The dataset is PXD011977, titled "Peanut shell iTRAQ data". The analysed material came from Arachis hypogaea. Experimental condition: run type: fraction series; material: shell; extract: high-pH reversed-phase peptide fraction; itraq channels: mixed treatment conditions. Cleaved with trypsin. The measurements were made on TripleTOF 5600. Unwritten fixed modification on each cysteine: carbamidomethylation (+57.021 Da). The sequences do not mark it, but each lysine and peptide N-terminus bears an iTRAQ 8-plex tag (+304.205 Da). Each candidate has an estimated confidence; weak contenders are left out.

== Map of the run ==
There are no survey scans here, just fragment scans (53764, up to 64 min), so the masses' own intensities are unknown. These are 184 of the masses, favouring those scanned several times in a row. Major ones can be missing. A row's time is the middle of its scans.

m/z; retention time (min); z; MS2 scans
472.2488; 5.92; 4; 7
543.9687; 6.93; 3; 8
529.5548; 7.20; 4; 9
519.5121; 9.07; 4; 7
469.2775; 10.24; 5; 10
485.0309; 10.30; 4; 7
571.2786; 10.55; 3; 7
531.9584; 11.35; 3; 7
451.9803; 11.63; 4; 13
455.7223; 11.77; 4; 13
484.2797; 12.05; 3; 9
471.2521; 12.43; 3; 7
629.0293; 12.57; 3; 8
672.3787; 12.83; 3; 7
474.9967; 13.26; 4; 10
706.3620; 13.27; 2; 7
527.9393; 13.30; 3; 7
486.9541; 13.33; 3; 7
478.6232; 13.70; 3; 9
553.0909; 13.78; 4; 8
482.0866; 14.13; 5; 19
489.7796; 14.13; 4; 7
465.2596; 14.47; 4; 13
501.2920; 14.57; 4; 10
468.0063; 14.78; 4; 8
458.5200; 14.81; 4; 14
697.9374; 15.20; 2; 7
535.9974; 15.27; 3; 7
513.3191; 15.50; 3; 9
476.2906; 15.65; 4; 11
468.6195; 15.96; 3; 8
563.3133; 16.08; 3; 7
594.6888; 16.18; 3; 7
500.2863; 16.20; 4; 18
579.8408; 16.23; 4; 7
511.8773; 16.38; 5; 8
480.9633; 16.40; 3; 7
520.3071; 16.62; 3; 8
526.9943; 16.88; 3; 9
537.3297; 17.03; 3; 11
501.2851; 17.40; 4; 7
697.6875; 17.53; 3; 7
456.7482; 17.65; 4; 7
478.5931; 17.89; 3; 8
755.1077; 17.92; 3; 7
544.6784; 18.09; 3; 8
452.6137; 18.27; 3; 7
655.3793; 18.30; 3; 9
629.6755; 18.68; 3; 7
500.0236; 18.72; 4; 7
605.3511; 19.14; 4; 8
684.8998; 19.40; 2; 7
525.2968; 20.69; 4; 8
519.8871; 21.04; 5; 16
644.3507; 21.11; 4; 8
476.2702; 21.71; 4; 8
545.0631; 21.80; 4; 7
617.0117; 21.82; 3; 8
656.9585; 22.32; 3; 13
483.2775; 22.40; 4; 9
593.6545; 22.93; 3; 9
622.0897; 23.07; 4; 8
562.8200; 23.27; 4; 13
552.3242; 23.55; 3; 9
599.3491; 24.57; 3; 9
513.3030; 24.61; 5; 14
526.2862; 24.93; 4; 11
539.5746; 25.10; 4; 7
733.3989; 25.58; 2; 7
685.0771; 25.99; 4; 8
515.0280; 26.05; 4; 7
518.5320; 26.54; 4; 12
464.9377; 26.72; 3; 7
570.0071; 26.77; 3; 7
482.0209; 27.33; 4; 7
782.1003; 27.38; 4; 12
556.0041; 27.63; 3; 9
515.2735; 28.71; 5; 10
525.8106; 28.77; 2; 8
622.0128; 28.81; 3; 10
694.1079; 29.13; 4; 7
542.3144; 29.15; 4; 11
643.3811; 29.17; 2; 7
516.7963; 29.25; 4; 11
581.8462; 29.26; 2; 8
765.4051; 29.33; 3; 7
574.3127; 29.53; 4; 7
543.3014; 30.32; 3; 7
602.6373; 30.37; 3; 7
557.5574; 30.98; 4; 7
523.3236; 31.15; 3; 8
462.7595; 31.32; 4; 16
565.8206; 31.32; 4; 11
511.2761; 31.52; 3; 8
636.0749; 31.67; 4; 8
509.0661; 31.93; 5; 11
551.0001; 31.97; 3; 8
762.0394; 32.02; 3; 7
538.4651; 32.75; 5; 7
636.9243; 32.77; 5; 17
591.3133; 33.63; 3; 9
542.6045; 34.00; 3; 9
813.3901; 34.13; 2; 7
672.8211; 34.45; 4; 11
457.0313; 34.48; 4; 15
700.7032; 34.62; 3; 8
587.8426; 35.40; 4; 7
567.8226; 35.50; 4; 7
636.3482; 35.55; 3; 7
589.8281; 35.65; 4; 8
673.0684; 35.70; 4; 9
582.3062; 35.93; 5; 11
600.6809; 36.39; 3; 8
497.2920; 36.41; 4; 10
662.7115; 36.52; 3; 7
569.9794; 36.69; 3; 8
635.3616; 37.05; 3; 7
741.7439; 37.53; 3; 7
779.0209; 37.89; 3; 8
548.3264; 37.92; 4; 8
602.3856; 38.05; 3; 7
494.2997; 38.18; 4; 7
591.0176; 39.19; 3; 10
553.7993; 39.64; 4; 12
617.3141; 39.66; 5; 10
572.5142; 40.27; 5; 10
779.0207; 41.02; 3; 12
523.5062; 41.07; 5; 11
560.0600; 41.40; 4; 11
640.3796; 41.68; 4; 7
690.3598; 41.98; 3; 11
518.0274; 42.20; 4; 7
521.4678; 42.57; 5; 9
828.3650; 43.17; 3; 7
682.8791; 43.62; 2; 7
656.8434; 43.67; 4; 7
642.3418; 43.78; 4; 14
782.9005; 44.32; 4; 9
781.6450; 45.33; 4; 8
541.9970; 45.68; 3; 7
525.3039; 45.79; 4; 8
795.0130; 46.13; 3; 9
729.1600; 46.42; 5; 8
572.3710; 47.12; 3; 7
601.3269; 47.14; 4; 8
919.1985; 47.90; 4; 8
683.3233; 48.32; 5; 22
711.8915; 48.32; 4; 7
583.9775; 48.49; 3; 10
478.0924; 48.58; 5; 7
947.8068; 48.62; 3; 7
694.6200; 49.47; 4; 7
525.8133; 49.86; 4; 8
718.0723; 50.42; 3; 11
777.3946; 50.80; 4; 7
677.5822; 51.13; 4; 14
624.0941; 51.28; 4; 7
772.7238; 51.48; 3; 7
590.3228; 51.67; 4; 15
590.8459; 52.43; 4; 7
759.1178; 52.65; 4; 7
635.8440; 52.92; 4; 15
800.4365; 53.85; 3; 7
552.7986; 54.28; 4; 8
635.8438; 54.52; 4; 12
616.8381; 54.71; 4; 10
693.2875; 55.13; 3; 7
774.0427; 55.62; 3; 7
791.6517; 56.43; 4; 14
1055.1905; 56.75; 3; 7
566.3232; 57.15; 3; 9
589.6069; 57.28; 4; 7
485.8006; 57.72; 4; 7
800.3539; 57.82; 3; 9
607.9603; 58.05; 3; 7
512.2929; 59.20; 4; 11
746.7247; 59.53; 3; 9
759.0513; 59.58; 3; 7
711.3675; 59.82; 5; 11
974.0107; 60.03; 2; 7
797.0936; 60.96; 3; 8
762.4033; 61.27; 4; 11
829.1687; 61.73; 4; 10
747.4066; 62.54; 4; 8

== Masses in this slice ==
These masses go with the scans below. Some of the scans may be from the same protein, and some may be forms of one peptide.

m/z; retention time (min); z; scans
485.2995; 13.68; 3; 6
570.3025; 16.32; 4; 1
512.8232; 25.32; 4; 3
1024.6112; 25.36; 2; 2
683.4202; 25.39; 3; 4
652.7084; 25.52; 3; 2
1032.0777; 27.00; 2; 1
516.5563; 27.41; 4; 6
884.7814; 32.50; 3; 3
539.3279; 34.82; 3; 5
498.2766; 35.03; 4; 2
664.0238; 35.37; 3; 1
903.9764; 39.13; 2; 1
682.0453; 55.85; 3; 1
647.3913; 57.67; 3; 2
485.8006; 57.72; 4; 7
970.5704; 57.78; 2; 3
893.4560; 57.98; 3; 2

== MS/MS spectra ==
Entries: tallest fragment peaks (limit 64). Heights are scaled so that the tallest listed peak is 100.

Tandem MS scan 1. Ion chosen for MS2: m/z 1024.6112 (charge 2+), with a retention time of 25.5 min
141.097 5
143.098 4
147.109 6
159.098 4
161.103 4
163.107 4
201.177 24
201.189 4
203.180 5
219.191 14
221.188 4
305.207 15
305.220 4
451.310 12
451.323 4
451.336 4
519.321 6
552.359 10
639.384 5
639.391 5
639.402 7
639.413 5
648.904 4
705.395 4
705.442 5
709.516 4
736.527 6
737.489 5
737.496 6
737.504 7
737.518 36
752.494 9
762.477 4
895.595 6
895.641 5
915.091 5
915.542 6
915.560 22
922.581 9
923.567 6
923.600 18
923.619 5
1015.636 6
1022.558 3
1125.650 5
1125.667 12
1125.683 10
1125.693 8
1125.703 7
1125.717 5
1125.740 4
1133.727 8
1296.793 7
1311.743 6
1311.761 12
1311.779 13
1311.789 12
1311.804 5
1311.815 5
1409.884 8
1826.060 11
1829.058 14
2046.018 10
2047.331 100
Leading candidate: KWPLYLSTK, 0.99
Protein: Isocitrate dehydrogenase [NADP] (Ahy_A07g032256, A0A444YCA5)
Peak labels:
  451.32 y1
  552.36 y2
  639.40 y3
  752.49 y4
  915.54 y5
  1125.68 y7
  1311.76 y8
  737.52 b1
  923.60 b2
  1133.73 b4
  1296.79 b5
  648.90 b5^2+
  1409.88 b6
  705.44 b6^2+
  709.52 a1
  895.60 a2
  1015.64 p-H2O^2+

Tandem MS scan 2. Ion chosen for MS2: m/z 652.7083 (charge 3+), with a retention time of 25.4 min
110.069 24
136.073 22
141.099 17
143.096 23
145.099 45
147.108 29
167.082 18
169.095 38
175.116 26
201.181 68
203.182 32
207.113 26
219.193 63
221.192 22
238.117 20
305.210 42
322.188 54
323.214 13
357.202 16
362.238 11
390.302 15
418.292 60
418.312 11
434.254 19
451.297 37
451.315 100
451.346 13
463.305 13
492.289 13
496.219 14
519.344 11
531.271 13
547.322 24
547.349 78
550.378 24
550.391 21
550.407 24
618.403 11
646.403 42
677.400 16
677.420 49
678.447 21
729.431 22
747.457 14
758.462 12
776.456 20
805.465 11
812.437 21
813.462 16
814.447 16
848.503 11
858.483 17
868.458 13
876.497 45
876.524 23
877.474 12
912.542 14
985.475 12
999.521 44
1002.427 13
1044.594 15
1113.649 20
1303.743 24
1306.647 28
Leading candidate: IEVTEPASFQVK, 0.99
Protein: Single-stranded DNA binding protein Ssb-like OB fold domain-containing protein (Ahy_A03g015201, A0A445DZZ3)
Peak labels:
  451.32 y1
  550.39 y2
  678.45 y3
  912.54 y5
  492.29 y6^2+
  418.29 b1
  547.35 b2
  646.40 b3
  747.46 b4
  876.50 b5
  1044.59 b7
  729.43 b4-H2O
  858.48 b5-H2O
  390.30 a1
  519.34 a2
  618.40 a3
  848.50 a5
  305.21 cleaved tag

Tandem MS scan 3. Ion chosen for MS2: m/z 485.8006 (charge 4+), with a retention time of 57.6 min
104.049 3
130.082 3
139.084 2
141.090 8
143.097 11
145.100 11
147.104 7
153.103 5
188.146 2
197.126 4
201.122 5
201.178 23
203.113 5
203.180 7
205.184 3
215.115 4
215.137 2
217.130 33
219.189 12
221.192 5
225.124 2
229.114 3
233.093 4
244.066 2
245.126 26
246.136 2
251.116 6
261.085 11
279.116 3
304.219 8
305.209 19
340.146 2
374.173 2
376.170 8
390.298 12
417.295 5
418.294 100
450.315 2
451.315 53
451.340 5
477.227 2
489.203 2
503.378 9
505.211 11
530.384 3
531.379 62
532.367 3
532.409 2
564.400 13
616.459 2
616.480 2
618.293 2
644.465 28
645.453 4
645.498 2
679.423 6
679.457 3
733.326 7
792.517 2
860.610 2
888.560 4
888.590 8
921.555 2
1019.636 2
Leading candidate: LILPFMELDIK, 0.99
Protein: Isocitrate dehydrogenase [NADP] (Ahy_A07g032256, A0A444YCA5)
Peak labels:
  451.32 y1
  564.40 y2
  679.42 y3
  792.52 y4
  921.56 y5
  418.29 b1
  531.38 b2
  644.47 b3
  888.59 b5
  1019.64 b6
  390.30 a1
  503.38 a2
  616.48 a3
  245.13 int. PF
  279.12 int. FM
  374.17 int. MEL
  376.17 int. PFM
  489.20 int. MELD
  505.21 int. PFME
  618.29 int. PFMEL
  305.21 cleaved tag

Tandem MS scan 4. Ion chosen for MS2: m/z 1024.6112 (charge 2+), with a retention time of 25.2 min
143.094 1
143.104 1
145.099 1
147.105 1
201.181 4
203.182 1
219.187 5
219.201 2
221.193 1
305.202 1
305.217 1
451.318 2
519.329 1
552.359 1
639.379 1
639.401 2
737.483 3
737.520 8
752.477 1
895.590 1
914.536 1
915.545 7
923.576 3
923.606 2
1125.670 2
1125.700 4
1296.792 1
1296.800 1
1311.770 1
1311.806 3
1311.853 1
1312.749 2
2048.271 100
The same precursor as scan 1 and at about the same time. Shared peaks include that scan's b5, y1, y2, y3, y4, y5, y7 and y8.
Leading candidate: KWPLYLSTK, 0.99
Protein: Isocitrate dehydrogenase [NADP] (Ahy_A07g032256, A0A444YCA5)
Peak labels:
  451.32 y1
  552.36 y2
  639.40 y3
  752.48 y4
  915.55 y5
  1125.67 y7
  1311.77 y8
  737.52 b1
  923.61 b2
  1296.79 b5
  895.59 a2
  2048.27 p

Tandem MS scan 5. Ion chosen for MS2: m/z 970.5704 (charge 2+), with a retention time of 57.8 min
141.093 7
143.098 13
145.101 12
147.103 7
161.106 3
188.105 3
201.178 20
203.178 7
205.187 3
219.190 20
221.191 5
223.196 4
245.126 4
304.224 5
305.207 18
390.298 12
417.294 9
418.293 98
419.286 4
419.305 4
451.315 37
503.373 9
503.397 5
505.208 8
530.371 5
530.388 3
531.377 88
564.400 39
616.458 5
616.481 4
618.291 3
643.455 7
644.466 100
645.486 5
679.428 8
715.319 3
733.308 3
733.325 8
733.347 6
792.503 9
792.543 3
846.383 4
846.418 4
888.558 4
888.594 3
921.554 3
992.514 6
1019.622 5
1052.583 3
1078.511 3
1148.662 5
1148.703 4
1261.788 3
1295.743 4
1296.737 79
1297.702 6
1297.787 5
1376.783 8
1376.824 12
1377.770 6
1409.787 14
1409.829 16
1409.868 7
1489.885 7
Same neutral mass as scan 3, at another charge and at about the same time. The peaks in common include scan 3's b3, b5, b6, y1, y2, y3, y4 and y5.
Leading candidate: LILPFMELDIK, 0.99
Protein: Isocitrate dehydrogenase [NADP] (Ahy_A07g032256, A0A444YCA5)
Peak labels:
  451.32 y1
  564.40 y2
  679.43 y3
  792.50 y4
  921.55 y5
  1052.58 y6
  1296.74 y8
  1409.79 y9
  418.29 b1
  531.38 b2
  644.47 b3
  888.59 b5
  1019.62 b6
  1148.66 b7
  1376.78 b9
  1489.89 b10
  390.30 a1
  616.48 a3
  245.13 int. PF
  505.21 int. PFME
  618.29 int. PFMEL

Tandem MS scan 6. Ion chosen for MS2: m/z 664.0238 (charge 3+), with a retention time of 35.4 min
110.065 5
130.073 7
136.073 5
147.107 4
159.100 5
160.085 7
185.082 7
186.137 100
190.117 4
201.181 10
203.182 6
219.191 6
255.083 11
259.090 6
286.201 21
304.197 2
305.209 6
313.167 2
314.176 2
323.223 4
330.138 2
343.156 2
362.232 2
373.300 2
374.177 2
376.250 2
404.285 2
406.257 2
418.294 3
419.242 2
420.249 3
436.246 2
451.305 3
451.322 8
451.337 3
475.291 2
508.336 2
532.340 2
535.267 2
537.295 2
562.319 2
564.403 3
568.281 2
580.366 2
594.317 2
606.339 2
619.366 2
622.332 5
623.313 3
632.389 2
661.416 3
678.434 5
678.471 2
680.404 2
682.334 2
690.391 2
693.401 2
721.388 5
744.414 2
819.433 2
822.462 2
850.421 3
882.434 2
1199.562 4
Leading candidate: MEGVESFDINLK, 0.90
Protein: HMA domain-containing protein (Ahy_A02g008414, A0A445EEB0)
Peak labels:
  451.32 y1
  564.40 y2
  678.43 y3
  436.25 b1
  721.39 b4
  850.42 b5
  1199.56 b8
  661.42 y3-NH3
  562.32 y7-NH3^2+
  537.30 a2
  594.32 a3

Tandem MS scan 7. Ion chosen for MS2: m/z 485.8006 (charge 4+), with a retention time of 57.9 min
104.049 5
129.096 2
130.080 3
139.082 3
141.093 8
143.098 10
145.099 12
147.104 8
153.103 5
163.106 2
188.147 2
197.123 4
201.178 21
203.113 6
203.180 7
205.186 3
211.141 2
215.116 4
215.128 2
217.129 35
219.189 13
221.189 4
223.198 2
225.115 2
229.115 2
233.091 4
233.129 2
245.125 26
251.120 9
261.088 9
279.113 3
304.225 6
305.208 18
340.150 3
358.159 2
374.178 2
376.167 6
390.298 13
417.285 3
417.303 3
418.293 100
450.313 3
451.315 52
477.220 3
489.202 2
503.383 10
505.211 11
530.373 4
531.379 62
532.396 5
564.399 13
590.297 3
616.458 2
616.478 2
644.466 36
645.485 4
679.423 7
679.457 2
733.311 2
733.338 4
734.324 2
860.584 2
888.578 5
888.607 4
The same precursor as scan 3 and at about the same time. Shared peaks include scan 3's b1, b2, b3, b5, y1, y2 and y3.
Leading candidate: LILPFMELDIK, 0.99
Protein: Isocitrate dehydrogenase [NADP] (Ahy_A07g032256, A0A444YCA5)
Peak labels:
  451.32 y1
  564.40 y2
  679.42 y3
  418.29 b1
  531.38 b2
  644.47 b3
  888.58 b5
  390.30 a1
  503.38 a2
  860.58 a5
  211.14 int. LP
  229.12 int. LD
  245.13 int. PF
  251.12 int. FM-CO
  261.09 int. ME
  279.11 int. FM
  340.15 int. ELD-H2O
  358.16 int. ELD
  376.17 int. PFM
  505.21 int. PFME
  305.21 cleaved tag

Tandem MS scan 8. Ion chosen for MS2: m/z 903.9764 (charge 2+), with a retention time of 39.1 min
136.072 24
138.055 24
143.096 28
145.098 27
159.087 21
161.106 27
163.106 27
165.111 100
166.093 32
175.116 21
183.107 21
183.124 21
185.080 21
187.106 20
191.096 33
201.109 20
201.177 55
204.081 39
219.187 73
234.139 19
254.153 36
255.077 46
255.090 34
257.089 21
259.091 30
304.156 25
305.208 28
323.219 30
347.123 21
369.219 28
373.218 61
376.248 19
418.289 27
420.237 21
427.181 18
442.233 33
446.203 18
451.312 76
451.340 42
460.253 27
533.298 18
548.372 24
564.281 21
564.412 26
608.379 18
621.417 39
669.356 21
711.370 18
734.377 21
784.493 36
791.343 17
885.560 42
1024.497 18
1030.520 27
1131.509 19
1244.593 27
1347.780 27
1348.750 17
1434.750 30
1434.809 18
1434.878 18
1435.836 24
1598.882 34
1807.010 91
Leading candidate: no confident match

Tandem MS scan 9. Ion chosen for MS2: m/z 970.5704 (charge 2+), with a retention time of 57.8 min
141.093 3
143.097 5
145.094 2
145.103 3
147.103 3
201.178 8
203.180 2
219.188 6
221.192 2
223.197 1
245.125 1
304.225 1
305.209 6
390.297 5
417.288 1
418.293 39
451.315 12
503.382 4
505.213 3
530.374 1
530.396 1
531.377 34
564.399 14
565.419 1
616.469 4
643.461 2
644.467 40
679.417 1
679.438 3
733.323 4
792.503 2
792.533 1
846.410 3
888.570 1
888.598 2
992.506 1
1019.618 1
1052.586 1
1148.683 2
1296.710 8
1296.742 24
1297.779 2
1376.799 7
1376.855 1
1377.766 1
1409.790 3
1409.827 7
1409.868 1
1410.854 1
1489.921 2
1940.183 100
The same precursor as scan 5 and at about the same time. The peaks in common include scan 5's b7, y1, y2, y3, y4, y6, y8 and y9.
Leading candidate: LILPFMELDIK, 0.99
Protein: Isocitrate dehydrogenase [NADP] (Ahy_A07g032256, A0A444YCA5)
Peak labels:
  451.32 y1
  564.40 y2
  679.44 y3
  792.50 y4
  1052.59 y6
  1296.71 y8
  1409.79 y9
  418.29 b1
  531.38 b2
  644.47 b3
  888.57 b5
  1019.62 b6
  1148.68 b7
  390.30 a1
  503.38 a2
  616.47 a3
  245.13 int. PF
  733.32 int. PFMELD
  305.21 cleaved tag

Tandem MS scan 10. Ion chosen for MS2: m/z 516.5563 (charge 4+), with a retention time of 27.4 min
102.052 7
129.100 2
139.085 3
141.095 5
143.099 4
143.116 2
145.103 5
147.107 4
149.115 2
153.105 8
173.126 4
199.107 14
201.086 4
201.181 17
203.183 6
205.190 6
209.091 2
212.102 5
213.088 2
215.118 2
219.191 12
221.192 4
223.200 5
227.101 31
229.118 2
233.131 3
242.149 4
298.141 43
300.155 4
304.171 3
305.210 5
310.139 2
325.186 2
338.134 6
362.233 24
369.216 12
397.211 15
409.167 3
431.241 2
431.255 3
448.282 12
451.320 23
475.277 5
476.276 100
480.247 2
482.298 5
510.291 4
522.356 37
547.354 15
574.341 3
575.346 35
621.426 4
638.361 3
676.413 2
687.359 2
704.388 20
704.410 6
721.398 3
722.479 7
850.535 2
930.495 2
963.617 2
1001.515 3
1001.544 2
Leading candidate: GNVEPEAVLQTVAK, 0.99
Protein: HMA domain-containing protein (Ahy_A02g008414, A0A445EEB0)
Peak labels:
  451.32 y1
  522.36 y2
  621.43 y3
  722.48 y4
  850.54 y5
  963.62 y6
  362.23 b1
  476.28 b2
  575.35 b3
  704.39 b4
  930.50 b6
  1001.52 b7
  687.36 b4-NH3
  448.28 a2
  547.35 a3
  199.11 int. EP-CO
  201.09 int. EA
  209.09 int. EP-H2O
  227.10 int. EP
  229.12 int. VE
  242.15 int. LQ
  298.14 int. PEA
  300.16 int. EAV
  397.21 int. PEAV
  510.29 int. PEAVL

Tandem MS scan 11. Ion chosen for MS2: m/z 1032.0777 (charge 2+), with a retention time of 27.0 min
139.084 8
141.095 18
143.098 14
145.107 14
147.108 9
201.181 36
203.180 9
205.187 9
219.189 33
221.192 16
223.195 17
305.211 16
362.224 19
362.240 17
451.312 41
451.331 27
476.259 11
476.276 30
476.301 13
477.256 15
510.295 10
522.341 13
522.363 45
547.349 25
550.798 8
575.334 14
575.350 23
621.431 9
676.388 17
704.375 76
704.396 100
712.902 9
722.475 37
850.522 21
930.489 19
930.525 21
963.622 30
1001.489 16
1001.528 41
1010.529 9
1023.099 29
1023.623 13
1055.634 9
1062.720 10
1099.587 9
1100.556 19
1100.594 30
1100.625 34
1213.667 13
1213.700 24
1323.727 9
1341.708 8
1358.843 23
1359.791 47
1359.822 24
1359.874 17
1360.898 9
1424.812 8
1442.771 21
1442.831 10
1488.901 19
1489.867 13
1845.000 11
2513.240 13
The same neutral mass as scan 10, at another charge and at about the same time. Shared peaks include that scan's b6, b7, y1, y2, y3, y4, y5 and y6.
Leading candidate: GNVEPEAVLQTVAK, 0.99
Protein: HMA domain-containing protein (Ahy_A02g008414, A0A445EEB0)
Peak labels:
  451.31 y1
  522.36 y2
  621.43 y3
  722.48 y4
  850.52 y5
  963.62 y6
  1359.82 y10
  362.24 b1
  476.28 b2
  575.35 b3
  704.40 b4
  930.49 b6
  1001.53 b7
  1100.59 b8
  1213.67 b9
  1341.71 b10
  1442.77 b11
  1323.73 b10-H2O
  547.35 a3
  1023.10 p-H2O^2+
  510.30 int. PEAVL
  305.21 cleaved tag

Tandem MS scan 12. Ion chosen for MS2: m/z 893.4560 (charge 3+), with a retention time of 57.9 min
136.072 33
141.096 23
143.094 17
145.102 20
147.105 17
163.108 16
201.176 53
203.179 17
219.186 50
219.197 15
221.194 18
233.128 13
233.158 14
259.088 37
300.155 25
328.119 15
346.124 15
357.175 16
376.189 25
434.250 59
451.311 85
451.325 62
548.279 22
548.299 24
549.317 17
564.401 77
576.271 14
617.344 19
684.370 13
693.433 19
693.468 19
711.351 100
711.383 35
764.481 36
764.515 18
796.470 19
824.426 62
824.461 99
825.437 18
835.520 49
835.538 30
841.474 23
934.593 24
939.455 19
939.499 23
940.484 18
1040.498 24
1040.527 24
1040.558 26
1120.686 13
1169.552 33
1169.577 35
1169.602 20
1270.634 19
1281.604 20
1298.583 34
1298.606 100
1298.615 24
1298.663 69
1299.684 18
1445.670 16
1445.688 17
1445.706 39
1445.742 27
Leading candidate: ENYLN[Deamidated]TEEFIDAVAAELK, 0.80
Protein: Isocitrate dehydrogenase [NADP] (Ahy_A07g032256, A0A444YCA5), if the peptide is right
Peak labels:
  451.33 y1
  564.40 y2
  693.43 y3
  764.48 y4
  835.52 y5
  934.59 y6
  434.25 b1
  548.30 b2
  711.35 b3
  824.46 b4
  939.46 b5
  1040.53 b6
  1169.55 b7
  1298.61 b8
  1445.67 b9
  1281.60 b8-NH3
  300.16 int. IDA
  346.12 int. N[Deamidated]TE
  357.18 int. DAVA
  376.19 int. FID

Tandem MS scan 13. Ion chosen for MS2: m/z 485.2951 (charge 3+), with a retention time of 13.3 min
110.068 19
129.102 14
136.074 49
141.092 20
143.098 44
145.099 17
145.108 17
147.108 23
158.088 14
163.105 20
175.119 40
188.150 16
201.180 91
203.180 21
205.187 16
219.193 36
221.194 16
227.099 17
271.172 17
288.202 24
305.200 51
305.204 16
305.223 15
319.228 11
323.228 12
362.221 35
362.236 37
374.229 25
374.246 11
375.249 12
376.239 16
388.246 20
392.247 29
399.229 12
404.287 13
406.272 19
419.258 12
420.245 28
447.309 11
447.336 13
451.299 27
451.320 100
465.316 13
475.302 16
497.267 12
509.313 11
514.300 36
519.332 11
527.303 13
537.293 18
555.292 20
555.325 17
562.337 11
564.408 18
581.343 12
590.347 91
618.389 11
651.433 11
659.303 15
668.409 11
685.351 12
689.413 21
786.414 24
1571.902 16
Leading candidate: unknown

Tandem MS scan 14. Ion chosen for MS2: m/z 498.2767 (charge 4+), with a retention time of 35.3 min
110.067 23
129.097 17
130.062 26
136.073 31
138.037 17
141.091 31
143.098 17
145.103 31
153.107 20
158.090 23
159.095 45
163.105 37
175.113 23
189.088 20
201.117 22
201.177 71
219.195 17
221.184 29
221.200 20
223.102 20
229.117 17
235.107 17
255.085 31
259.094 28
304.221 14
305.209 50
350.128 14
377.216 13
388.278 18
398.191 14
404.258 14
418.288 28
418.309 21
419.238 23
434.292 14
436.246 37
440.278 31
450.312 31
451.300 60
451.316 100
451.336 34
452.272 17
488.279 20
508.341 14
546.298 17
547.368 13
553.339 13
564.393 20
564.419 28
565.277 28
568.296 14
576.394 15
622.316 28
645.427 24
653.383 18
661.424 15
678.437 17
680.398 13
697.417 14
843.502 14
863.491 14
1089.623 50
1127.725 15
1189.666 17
Same neutral mass as scan 6, in a different charge state and at about the same time. The peaks in common include that scan's b1, y1, y2 and y3.
Leading candidate: MEGVESFDINLK, 0.90
Protein: HMA domain-containing protein (Ahy_A02g008414, A0A445EEB0)
Peak labels:
  451.32 y1
  564.39 y2
  678.44 y3
  436.25 b1
  622.32 b3
  434.29 y1-NH3
  547.37 y2-NH3
  661.42 y3-NH3
  305.21 cleaved tag

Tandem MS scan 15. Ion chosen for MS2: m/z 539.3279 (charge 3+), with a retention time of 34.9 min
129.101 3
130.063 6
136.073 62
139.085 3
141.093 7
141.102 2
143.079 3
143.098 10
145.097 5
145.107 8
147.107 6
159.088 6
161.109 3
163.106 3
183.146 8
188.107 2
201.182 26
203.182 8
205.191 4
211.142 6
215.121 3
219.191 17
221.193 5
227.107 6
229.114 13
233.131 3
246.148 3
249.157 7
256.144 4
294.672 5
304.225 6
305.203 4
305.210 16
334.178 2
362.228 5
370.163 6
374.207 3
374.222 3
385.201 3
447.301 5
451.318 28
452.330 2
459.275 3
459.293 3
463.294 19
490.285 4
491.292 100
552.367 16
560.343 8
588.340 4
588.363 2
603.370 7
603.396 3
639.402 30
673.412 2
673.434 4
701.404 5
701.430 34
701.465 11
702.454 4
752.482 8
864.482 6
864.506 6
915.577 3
Compared with scan 1, the neutral mass is about 432.25 Da lighter. Recurring here: scan 1's y1, y2, y3 and y4.
Leading candidate: WPLYLSTK, 0.99
Protein: Isocitrate dehydrogenase [NADP] (Ahy_A07g032256, A0A444YCA5)
Peak labels:
  451.32 y1
  552.37 y2
  639.40 y3
  752.48 y4
  491.29 b1
  588.34 b2
  701.43 b3
  864.48 b4
  463.29 a1
  560.34 a2
  673.43 a3
  374.21 int. PLY
  136.07 imm(Y)
  305.21 cleaved tag

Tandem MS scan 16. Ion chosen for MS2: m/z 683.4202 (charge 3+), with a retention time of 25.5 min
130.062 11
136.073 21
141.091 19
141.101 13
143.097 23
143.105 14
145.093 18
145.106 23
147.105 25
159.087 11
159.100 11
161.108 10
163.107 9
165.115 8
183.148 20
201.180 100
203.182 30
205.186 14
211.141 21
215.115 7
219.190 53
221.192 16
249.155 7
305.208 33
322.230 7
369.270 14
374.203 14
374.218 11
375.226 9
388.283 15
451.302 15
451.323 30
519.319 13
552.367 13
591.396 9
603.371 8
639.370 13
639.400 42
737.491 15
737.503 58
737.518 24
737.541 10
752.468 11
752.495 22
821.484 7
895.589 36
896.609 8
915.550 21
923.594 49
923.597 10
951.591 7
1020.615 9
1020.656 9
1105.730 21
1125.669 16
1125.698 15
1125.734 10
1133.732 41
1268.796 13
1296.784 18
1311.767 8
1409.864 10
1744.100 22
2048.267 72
Same neutral mass as scan 1, at another charge and at about the same time. The peaks in common include scan 1's b5, b6, y1, y2, y3, y4, y5 and y8.
Leading candidate: KWPLYLSTK, 0.99
Protein: Isocitrate dehydrogenase [NADP] (Ahy_A07g032256, A0A444YCA5)
Peak labels:
  451.32 y1
  552.37 y2
  639.40 y3
  752.50 y4
  915.55 y5
  1311.77 y8
  737.52 b1
  923.59 b2
  1020.66 b3
  1133.73 b4
  1296.78 b5
  1409.86 b6
  895.59 a2
  1268.80 a5
  2048.27 p

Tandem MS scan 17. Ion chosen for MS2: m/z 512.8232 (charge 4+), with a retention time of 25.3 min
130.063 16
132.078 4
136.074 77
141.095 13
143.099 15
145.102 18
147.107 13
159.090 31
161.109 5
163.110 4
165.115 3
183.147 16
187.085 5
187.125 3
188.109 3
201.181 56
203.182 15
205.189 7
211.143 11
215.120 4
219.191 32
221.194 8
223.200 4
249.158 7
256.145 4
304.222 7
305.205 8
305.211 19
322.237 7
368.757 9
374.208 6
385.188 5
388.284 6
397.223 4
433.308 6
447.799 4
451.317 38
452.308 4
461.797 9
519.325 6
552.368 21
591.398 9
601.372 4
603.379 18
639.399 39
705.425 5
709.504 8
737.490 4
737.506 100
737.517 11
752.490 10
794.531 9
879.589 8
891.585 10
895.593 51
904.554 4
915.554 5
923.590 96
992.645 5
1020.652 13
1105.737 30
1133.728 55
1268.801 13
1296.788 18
The same neutral mass as scan 16, in a different charge state and at about the same time. The peaks in common include scan 16's b3, b4, b5, y1, y2, y3, y4 and y5.
Leading candidate: KWPLYLSTK, 0.99
Protein: Isocitrate dehydrogenase [NADP] (Ahy_A07g032256, A0A444YCA5)
Peak labels:
  451.32 y1
  552.37 y2
  639.40 y3
  752.49 y4
  915.55 y5
  737.52 b1
  923.59 b2
  1020.65 b3
  1133.73 b4
  1296.79 b5
  433.31 y1-H2O
  709.50 a1
  895.59 a2
  992.65 a3
  1105.74 a4
  1268.80 a5
  211.14 int. PL
  374.21 int. PLY
  397.22 int. WPL
  136.07 imm(Y)
  159.09 imm(W)
  305.21 cleaved tag

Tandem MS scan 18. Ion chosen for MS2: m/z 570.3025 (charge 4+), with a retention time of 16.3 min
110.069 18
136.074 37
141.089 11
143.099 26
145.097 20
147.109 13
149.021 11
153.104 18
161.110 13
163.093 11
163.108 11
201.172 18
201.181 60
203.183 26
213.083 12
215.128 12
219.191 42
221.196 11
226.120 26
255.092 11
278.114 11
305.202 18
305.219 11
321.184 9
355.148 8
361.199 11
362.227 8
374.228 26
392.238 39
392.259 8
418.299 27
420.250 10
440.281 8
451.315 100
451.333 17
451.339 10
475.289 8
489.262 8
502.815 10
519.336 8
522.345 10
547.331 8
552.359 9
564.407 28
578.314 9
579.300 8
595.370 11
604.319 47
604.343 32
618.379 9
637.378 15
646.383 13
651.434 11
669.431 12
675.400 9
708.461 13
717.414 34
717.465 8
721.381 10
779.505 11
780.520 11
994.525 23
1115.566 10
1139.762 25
Leading candidate: not identified

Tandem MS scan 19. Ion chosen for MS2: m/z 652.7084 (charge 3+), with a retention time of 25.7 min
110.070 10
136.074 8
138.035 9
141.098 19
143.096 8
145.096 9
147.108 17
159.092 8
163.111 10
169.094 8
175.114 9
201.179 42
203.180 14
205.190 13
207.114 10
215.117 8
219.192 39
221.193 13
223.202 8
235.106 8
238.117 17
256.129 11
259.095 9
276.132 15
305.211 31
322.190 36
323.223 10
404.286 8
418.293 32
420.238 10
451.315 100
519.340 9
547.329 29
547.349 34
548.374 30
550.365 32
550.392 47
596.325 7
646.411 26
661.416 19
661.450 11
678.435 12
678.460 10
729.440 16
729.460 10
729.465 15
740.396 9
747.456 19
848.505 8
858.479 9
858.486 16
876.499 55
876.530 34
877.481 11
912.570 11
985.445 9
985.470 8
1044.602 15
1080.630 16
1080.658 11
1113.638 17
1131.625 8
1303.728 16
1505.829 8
Same precursor as scan 2 and at about the same time. The peaks in common include that scan's b2, b3, b4, b5, b7, y1, y2 and y3.
Leading candidate: IEVTEPASFQVK, 0.99
Protein: Single-stranded DNA binding protein Ssb-like OB fold domain-containing protein (Ahy_A03g015201, A0A445DZZ3)
Peak labels:
  451.32 y1
  550.39 y2
  678.44 y3
  1080.63 y7
  418.29 b1
  547.35 b2
  646.41 b3
  747.46 b4
  876.50 b5
  1044.60 b7
  1131.63 b8
  1505.83 b11
  661.42 y3-NH3
  729.44 b4-H2O
  858.49 b5-H2O
  519.34 a2
  848.51 a5
  256.13 int. PAS

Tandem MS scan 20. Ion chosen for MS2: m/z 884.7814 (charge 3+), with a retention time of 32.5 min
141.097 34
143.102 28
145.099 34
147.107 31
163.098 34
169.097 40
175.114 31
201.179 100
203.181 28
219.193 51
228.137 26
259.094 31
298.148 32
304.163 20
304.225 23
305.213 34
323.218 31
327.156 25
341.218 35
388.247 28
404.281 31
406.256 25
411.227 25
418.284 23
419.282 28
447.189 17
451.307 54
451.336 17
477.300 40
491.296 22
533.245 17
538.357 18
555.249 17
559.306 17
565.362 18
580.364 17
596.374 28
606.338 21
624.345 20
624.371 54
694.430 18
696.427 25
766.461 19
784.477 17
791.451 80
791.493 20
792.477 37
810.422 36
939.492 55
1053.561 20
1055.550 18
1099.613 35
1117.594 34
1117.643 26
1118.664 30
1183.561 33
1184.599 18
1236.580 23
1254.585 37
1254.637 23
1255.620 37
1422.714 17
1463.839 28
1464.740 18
Leading candidate: TAFWEN[Deamidated]EAPALPTQPENK, 0.95
Protein: HMA domain-containing protein (Ahy_A02g008414, A0A445EEB0)
Peak labels:
  565.36 y2
  791.45 y4
  1117.59 y7
  559.31 y7^2+
  406.26 b1
  477.30 b2
  624.37 b3
  939.49 b5
  1183.56 b7
  1254.59 b8
  1099.61 y7-H2O
  1236.58 b8-H2O
  596.37 a3
  305.21 cleaved tag

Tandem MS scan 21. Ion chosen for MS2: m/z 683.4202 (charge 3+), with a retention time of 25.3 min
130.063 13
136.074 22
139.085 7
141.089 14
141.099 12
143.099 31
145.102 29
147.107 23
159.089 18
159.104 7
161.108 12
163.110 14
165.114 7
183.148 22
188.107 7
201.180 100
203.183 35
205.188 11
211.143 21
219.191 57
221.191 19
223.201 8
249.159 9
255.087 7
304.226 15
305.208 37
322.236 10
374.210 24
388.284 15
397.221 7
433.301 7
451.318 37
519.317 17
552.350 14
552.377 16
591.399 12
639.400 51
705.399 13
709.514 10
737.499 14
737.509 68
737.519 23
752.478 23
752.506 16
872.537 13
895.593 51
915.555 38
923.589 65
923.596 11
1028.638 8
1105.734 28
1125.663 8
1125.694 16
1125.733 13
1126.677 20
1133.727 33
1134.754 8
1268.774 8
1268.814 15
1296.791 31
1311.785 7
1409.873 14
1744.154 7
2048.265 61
The same precursor as scan 16 and at about the same time. Recurring here: scan 16's b4, b5, b6, y1, y3, y4, y5 and y8.
Leading candidate: KWPLYLSTK, 0.99
Protein: Isocitrate dehydrogenase [NADP] (Ahy_A07g032256, A0A444YCA5)
Peak labels:
  451.32 y1
  639.40 y3
  752.48 y4
  915.56 y5
  1028.64 y6
  1125.69 y7
  1311.79 y8
  737.51 b1
  923.59 b2
  1133.73 b4
  1296.79 b5
  1409.87 b6
  709.51 a1
  895.59 a2
  1105.73 a4
  2048.27 p
  374.21 int. PLY
  397.22 int. WPL
  136.07 imm(Y)
  159.09 imm(W)

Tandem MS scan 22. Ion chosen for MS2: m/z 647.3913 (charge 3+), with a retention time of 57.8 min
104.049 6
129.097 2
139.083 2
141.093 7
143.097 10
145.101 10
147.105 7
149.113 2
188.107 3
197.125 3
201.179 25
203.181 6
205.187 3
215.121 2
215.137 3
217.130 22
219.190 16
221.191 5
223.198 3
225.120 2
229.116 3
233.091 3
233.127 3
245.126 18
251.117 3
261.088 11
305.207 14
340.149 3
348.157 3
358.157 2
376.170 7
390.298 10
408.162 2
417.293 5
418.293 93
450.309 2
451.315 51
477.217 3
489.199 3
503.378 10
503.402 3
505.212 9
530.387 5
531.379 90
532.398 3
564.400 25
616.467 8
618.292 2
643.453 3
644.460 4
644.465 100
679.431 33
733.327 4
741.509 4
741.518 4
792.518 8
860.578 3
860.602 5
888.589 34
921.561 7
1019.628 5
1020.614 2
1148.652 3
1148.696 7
Same neutral mass as scan 3, at another charge and at about the same time. Recurring here: scan 3's b3, b5, b6, y1, y2, y3, y4 and y5.
Leading candidate: LILPFMELDIK, 0.99
Protein: Isocitrate dehydrogenase [NADP] (Ahy_A07g032256, A0A444YCA5)
Peak labels:
  451.32 y1
  564.40 y2
  679.43 y3
  792.52 y4
  921.56 y5
  418.29 b1
  531.38 b2
  644.47 b3
  741.52 b4
  888.59 b5
  1019.63 b6
  1148.65 b7
  390.30 a1
  503.38 a2
  616.47 a3
  261.09 int. ME
  376.17 int. PFM
  408.16 int. FME
  489.20 int. MELD
  505.21 int. PFME
  618.29 int. PFMEL
  733.33 int. PFMELD

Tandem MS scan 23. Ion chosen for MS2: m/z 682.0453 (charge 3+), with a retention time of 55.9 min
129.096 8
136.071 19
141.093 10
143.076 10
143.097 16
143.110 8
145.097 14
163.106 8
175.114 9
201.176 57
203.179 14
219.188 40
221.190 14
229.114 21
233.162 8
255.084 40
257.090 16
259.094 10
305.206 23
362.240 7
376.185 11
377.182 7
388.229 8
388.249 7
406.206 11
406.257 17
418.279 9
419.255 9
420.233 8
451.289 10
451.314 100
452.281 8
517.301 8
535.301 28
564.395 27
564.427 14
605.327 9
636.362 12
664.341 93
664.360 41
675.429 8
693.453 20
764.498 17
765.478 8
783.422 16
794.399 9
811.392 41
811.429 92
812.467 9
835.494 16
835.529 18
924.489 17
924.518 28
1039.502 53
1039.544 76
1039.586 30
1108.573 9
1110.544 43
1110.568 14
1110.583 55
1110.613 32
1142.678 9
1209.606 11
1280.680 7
Leading candidate: TEEFIDAVAAELK, 0.99
Protein: Isocitrate dehydrogenase [NADP] (Ahy_A07g032256, A0A444YCA5)
Peak labels:
  451.31 y1
  564.40 y2
  693.45 y3
  835.53 y5
  406.26 b1
  535.30 b2
  664.34 b3
  811.43 b4
  924.49 b5
  1039.54 b6
  1110.57 b7
  1280.68 b9
  675.43 y3-H2O
  517.30 b2-H2O
  636.36 a3
  783.42 a4
  376.19 int. FID

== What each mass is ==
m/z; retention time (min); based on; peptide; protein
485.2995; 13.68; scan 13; unlabelled; -
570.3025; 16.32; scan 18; unlabelled; -
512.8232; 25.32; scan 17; KWPLYLSTK; Isocitrate dehydrogenase [NADP] (A0A444YCA5)
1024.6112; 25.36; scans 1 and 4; KWPLYLSTK; Isocitrate dehydrogenase [NADP] (A0A444YCA5)
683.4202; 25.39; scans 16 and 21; KWPLYLSTK; Isocitrate dehydrogenase [NADP] (A0A444YCA5)
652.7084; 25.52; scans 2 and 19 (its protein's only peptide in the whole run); IEVTEPASFQVK; Single-stranded DNA binding protein Ssb-like OB fold domain-containing protein (A0A445DZZ3) (rests on one peptide)
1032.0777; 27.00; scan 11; GNVEPEAVLQTVAK; HMA domain-containing protein (A0A445EEB0)
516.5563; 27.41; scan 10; GNVEPEAVLQTVAK; HMA domain-containing protein (A0A445EEB0)
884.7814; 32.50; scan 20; TAFWEN[Deamidated]EAPALPTQPENK; HMA domain-containing protein (A0A445EEB0)
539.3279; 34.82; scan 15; WPLYLSTK; Isocitrate dehydrogenase [NADP] (A0A444YCA5)
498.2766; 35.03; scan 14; MEGVESFDINLK; HMA domain-containing protein (A0A445EEB0)
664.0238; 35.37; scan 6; MEGVESFDINLK; HMA domain-containing protein (A0A445EEB0)
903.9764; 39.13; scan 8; unlabelled; -
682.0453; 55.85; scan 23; TEEFIDAVAAELK; Isocitrate dehydrogenase [NADP] (A0A444YCA5)
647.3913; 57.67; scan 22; LILPFMELDIK; Isocitrate dehydrogenase [NADP] (A0A444YCA5)
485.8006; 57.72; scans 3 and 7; LILPFMELDIK; Isocitrate dehydrogenase [NADP] (A0A444YCA5)
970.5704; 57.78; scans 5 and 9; LILPFMELDIK; Isocitrate dehydrogenase [NADP] (A0A444YCA5)
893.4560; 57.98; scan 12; ENYLN[Deamidated]TEEFIDAVAAELK (uncertain); Isocitrate dehydrogenase [NADP] (A0A444YCA5), if the peptide is right

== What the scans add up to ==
- Scans 1, 3, 4, 5, 7, 9, 15, 16, 17, 21, 22 and 23: 4 peptides of Isocitrate dehydrogenase [NADP] (Ahy_A07g032256, A0A444YCA5). These scans cover residues 32-42, 205-213 and 394-406 of its 411 residues. Scan 12 may belong here too.
- Scans 6, 10, 11, 14 and 20: 3 peptides of HMA domain-containing protein (Ahy_A02g008414, A0A445EEB0). These scans cover residues 28-39, 47-60 and 65-82 of its 121 residues.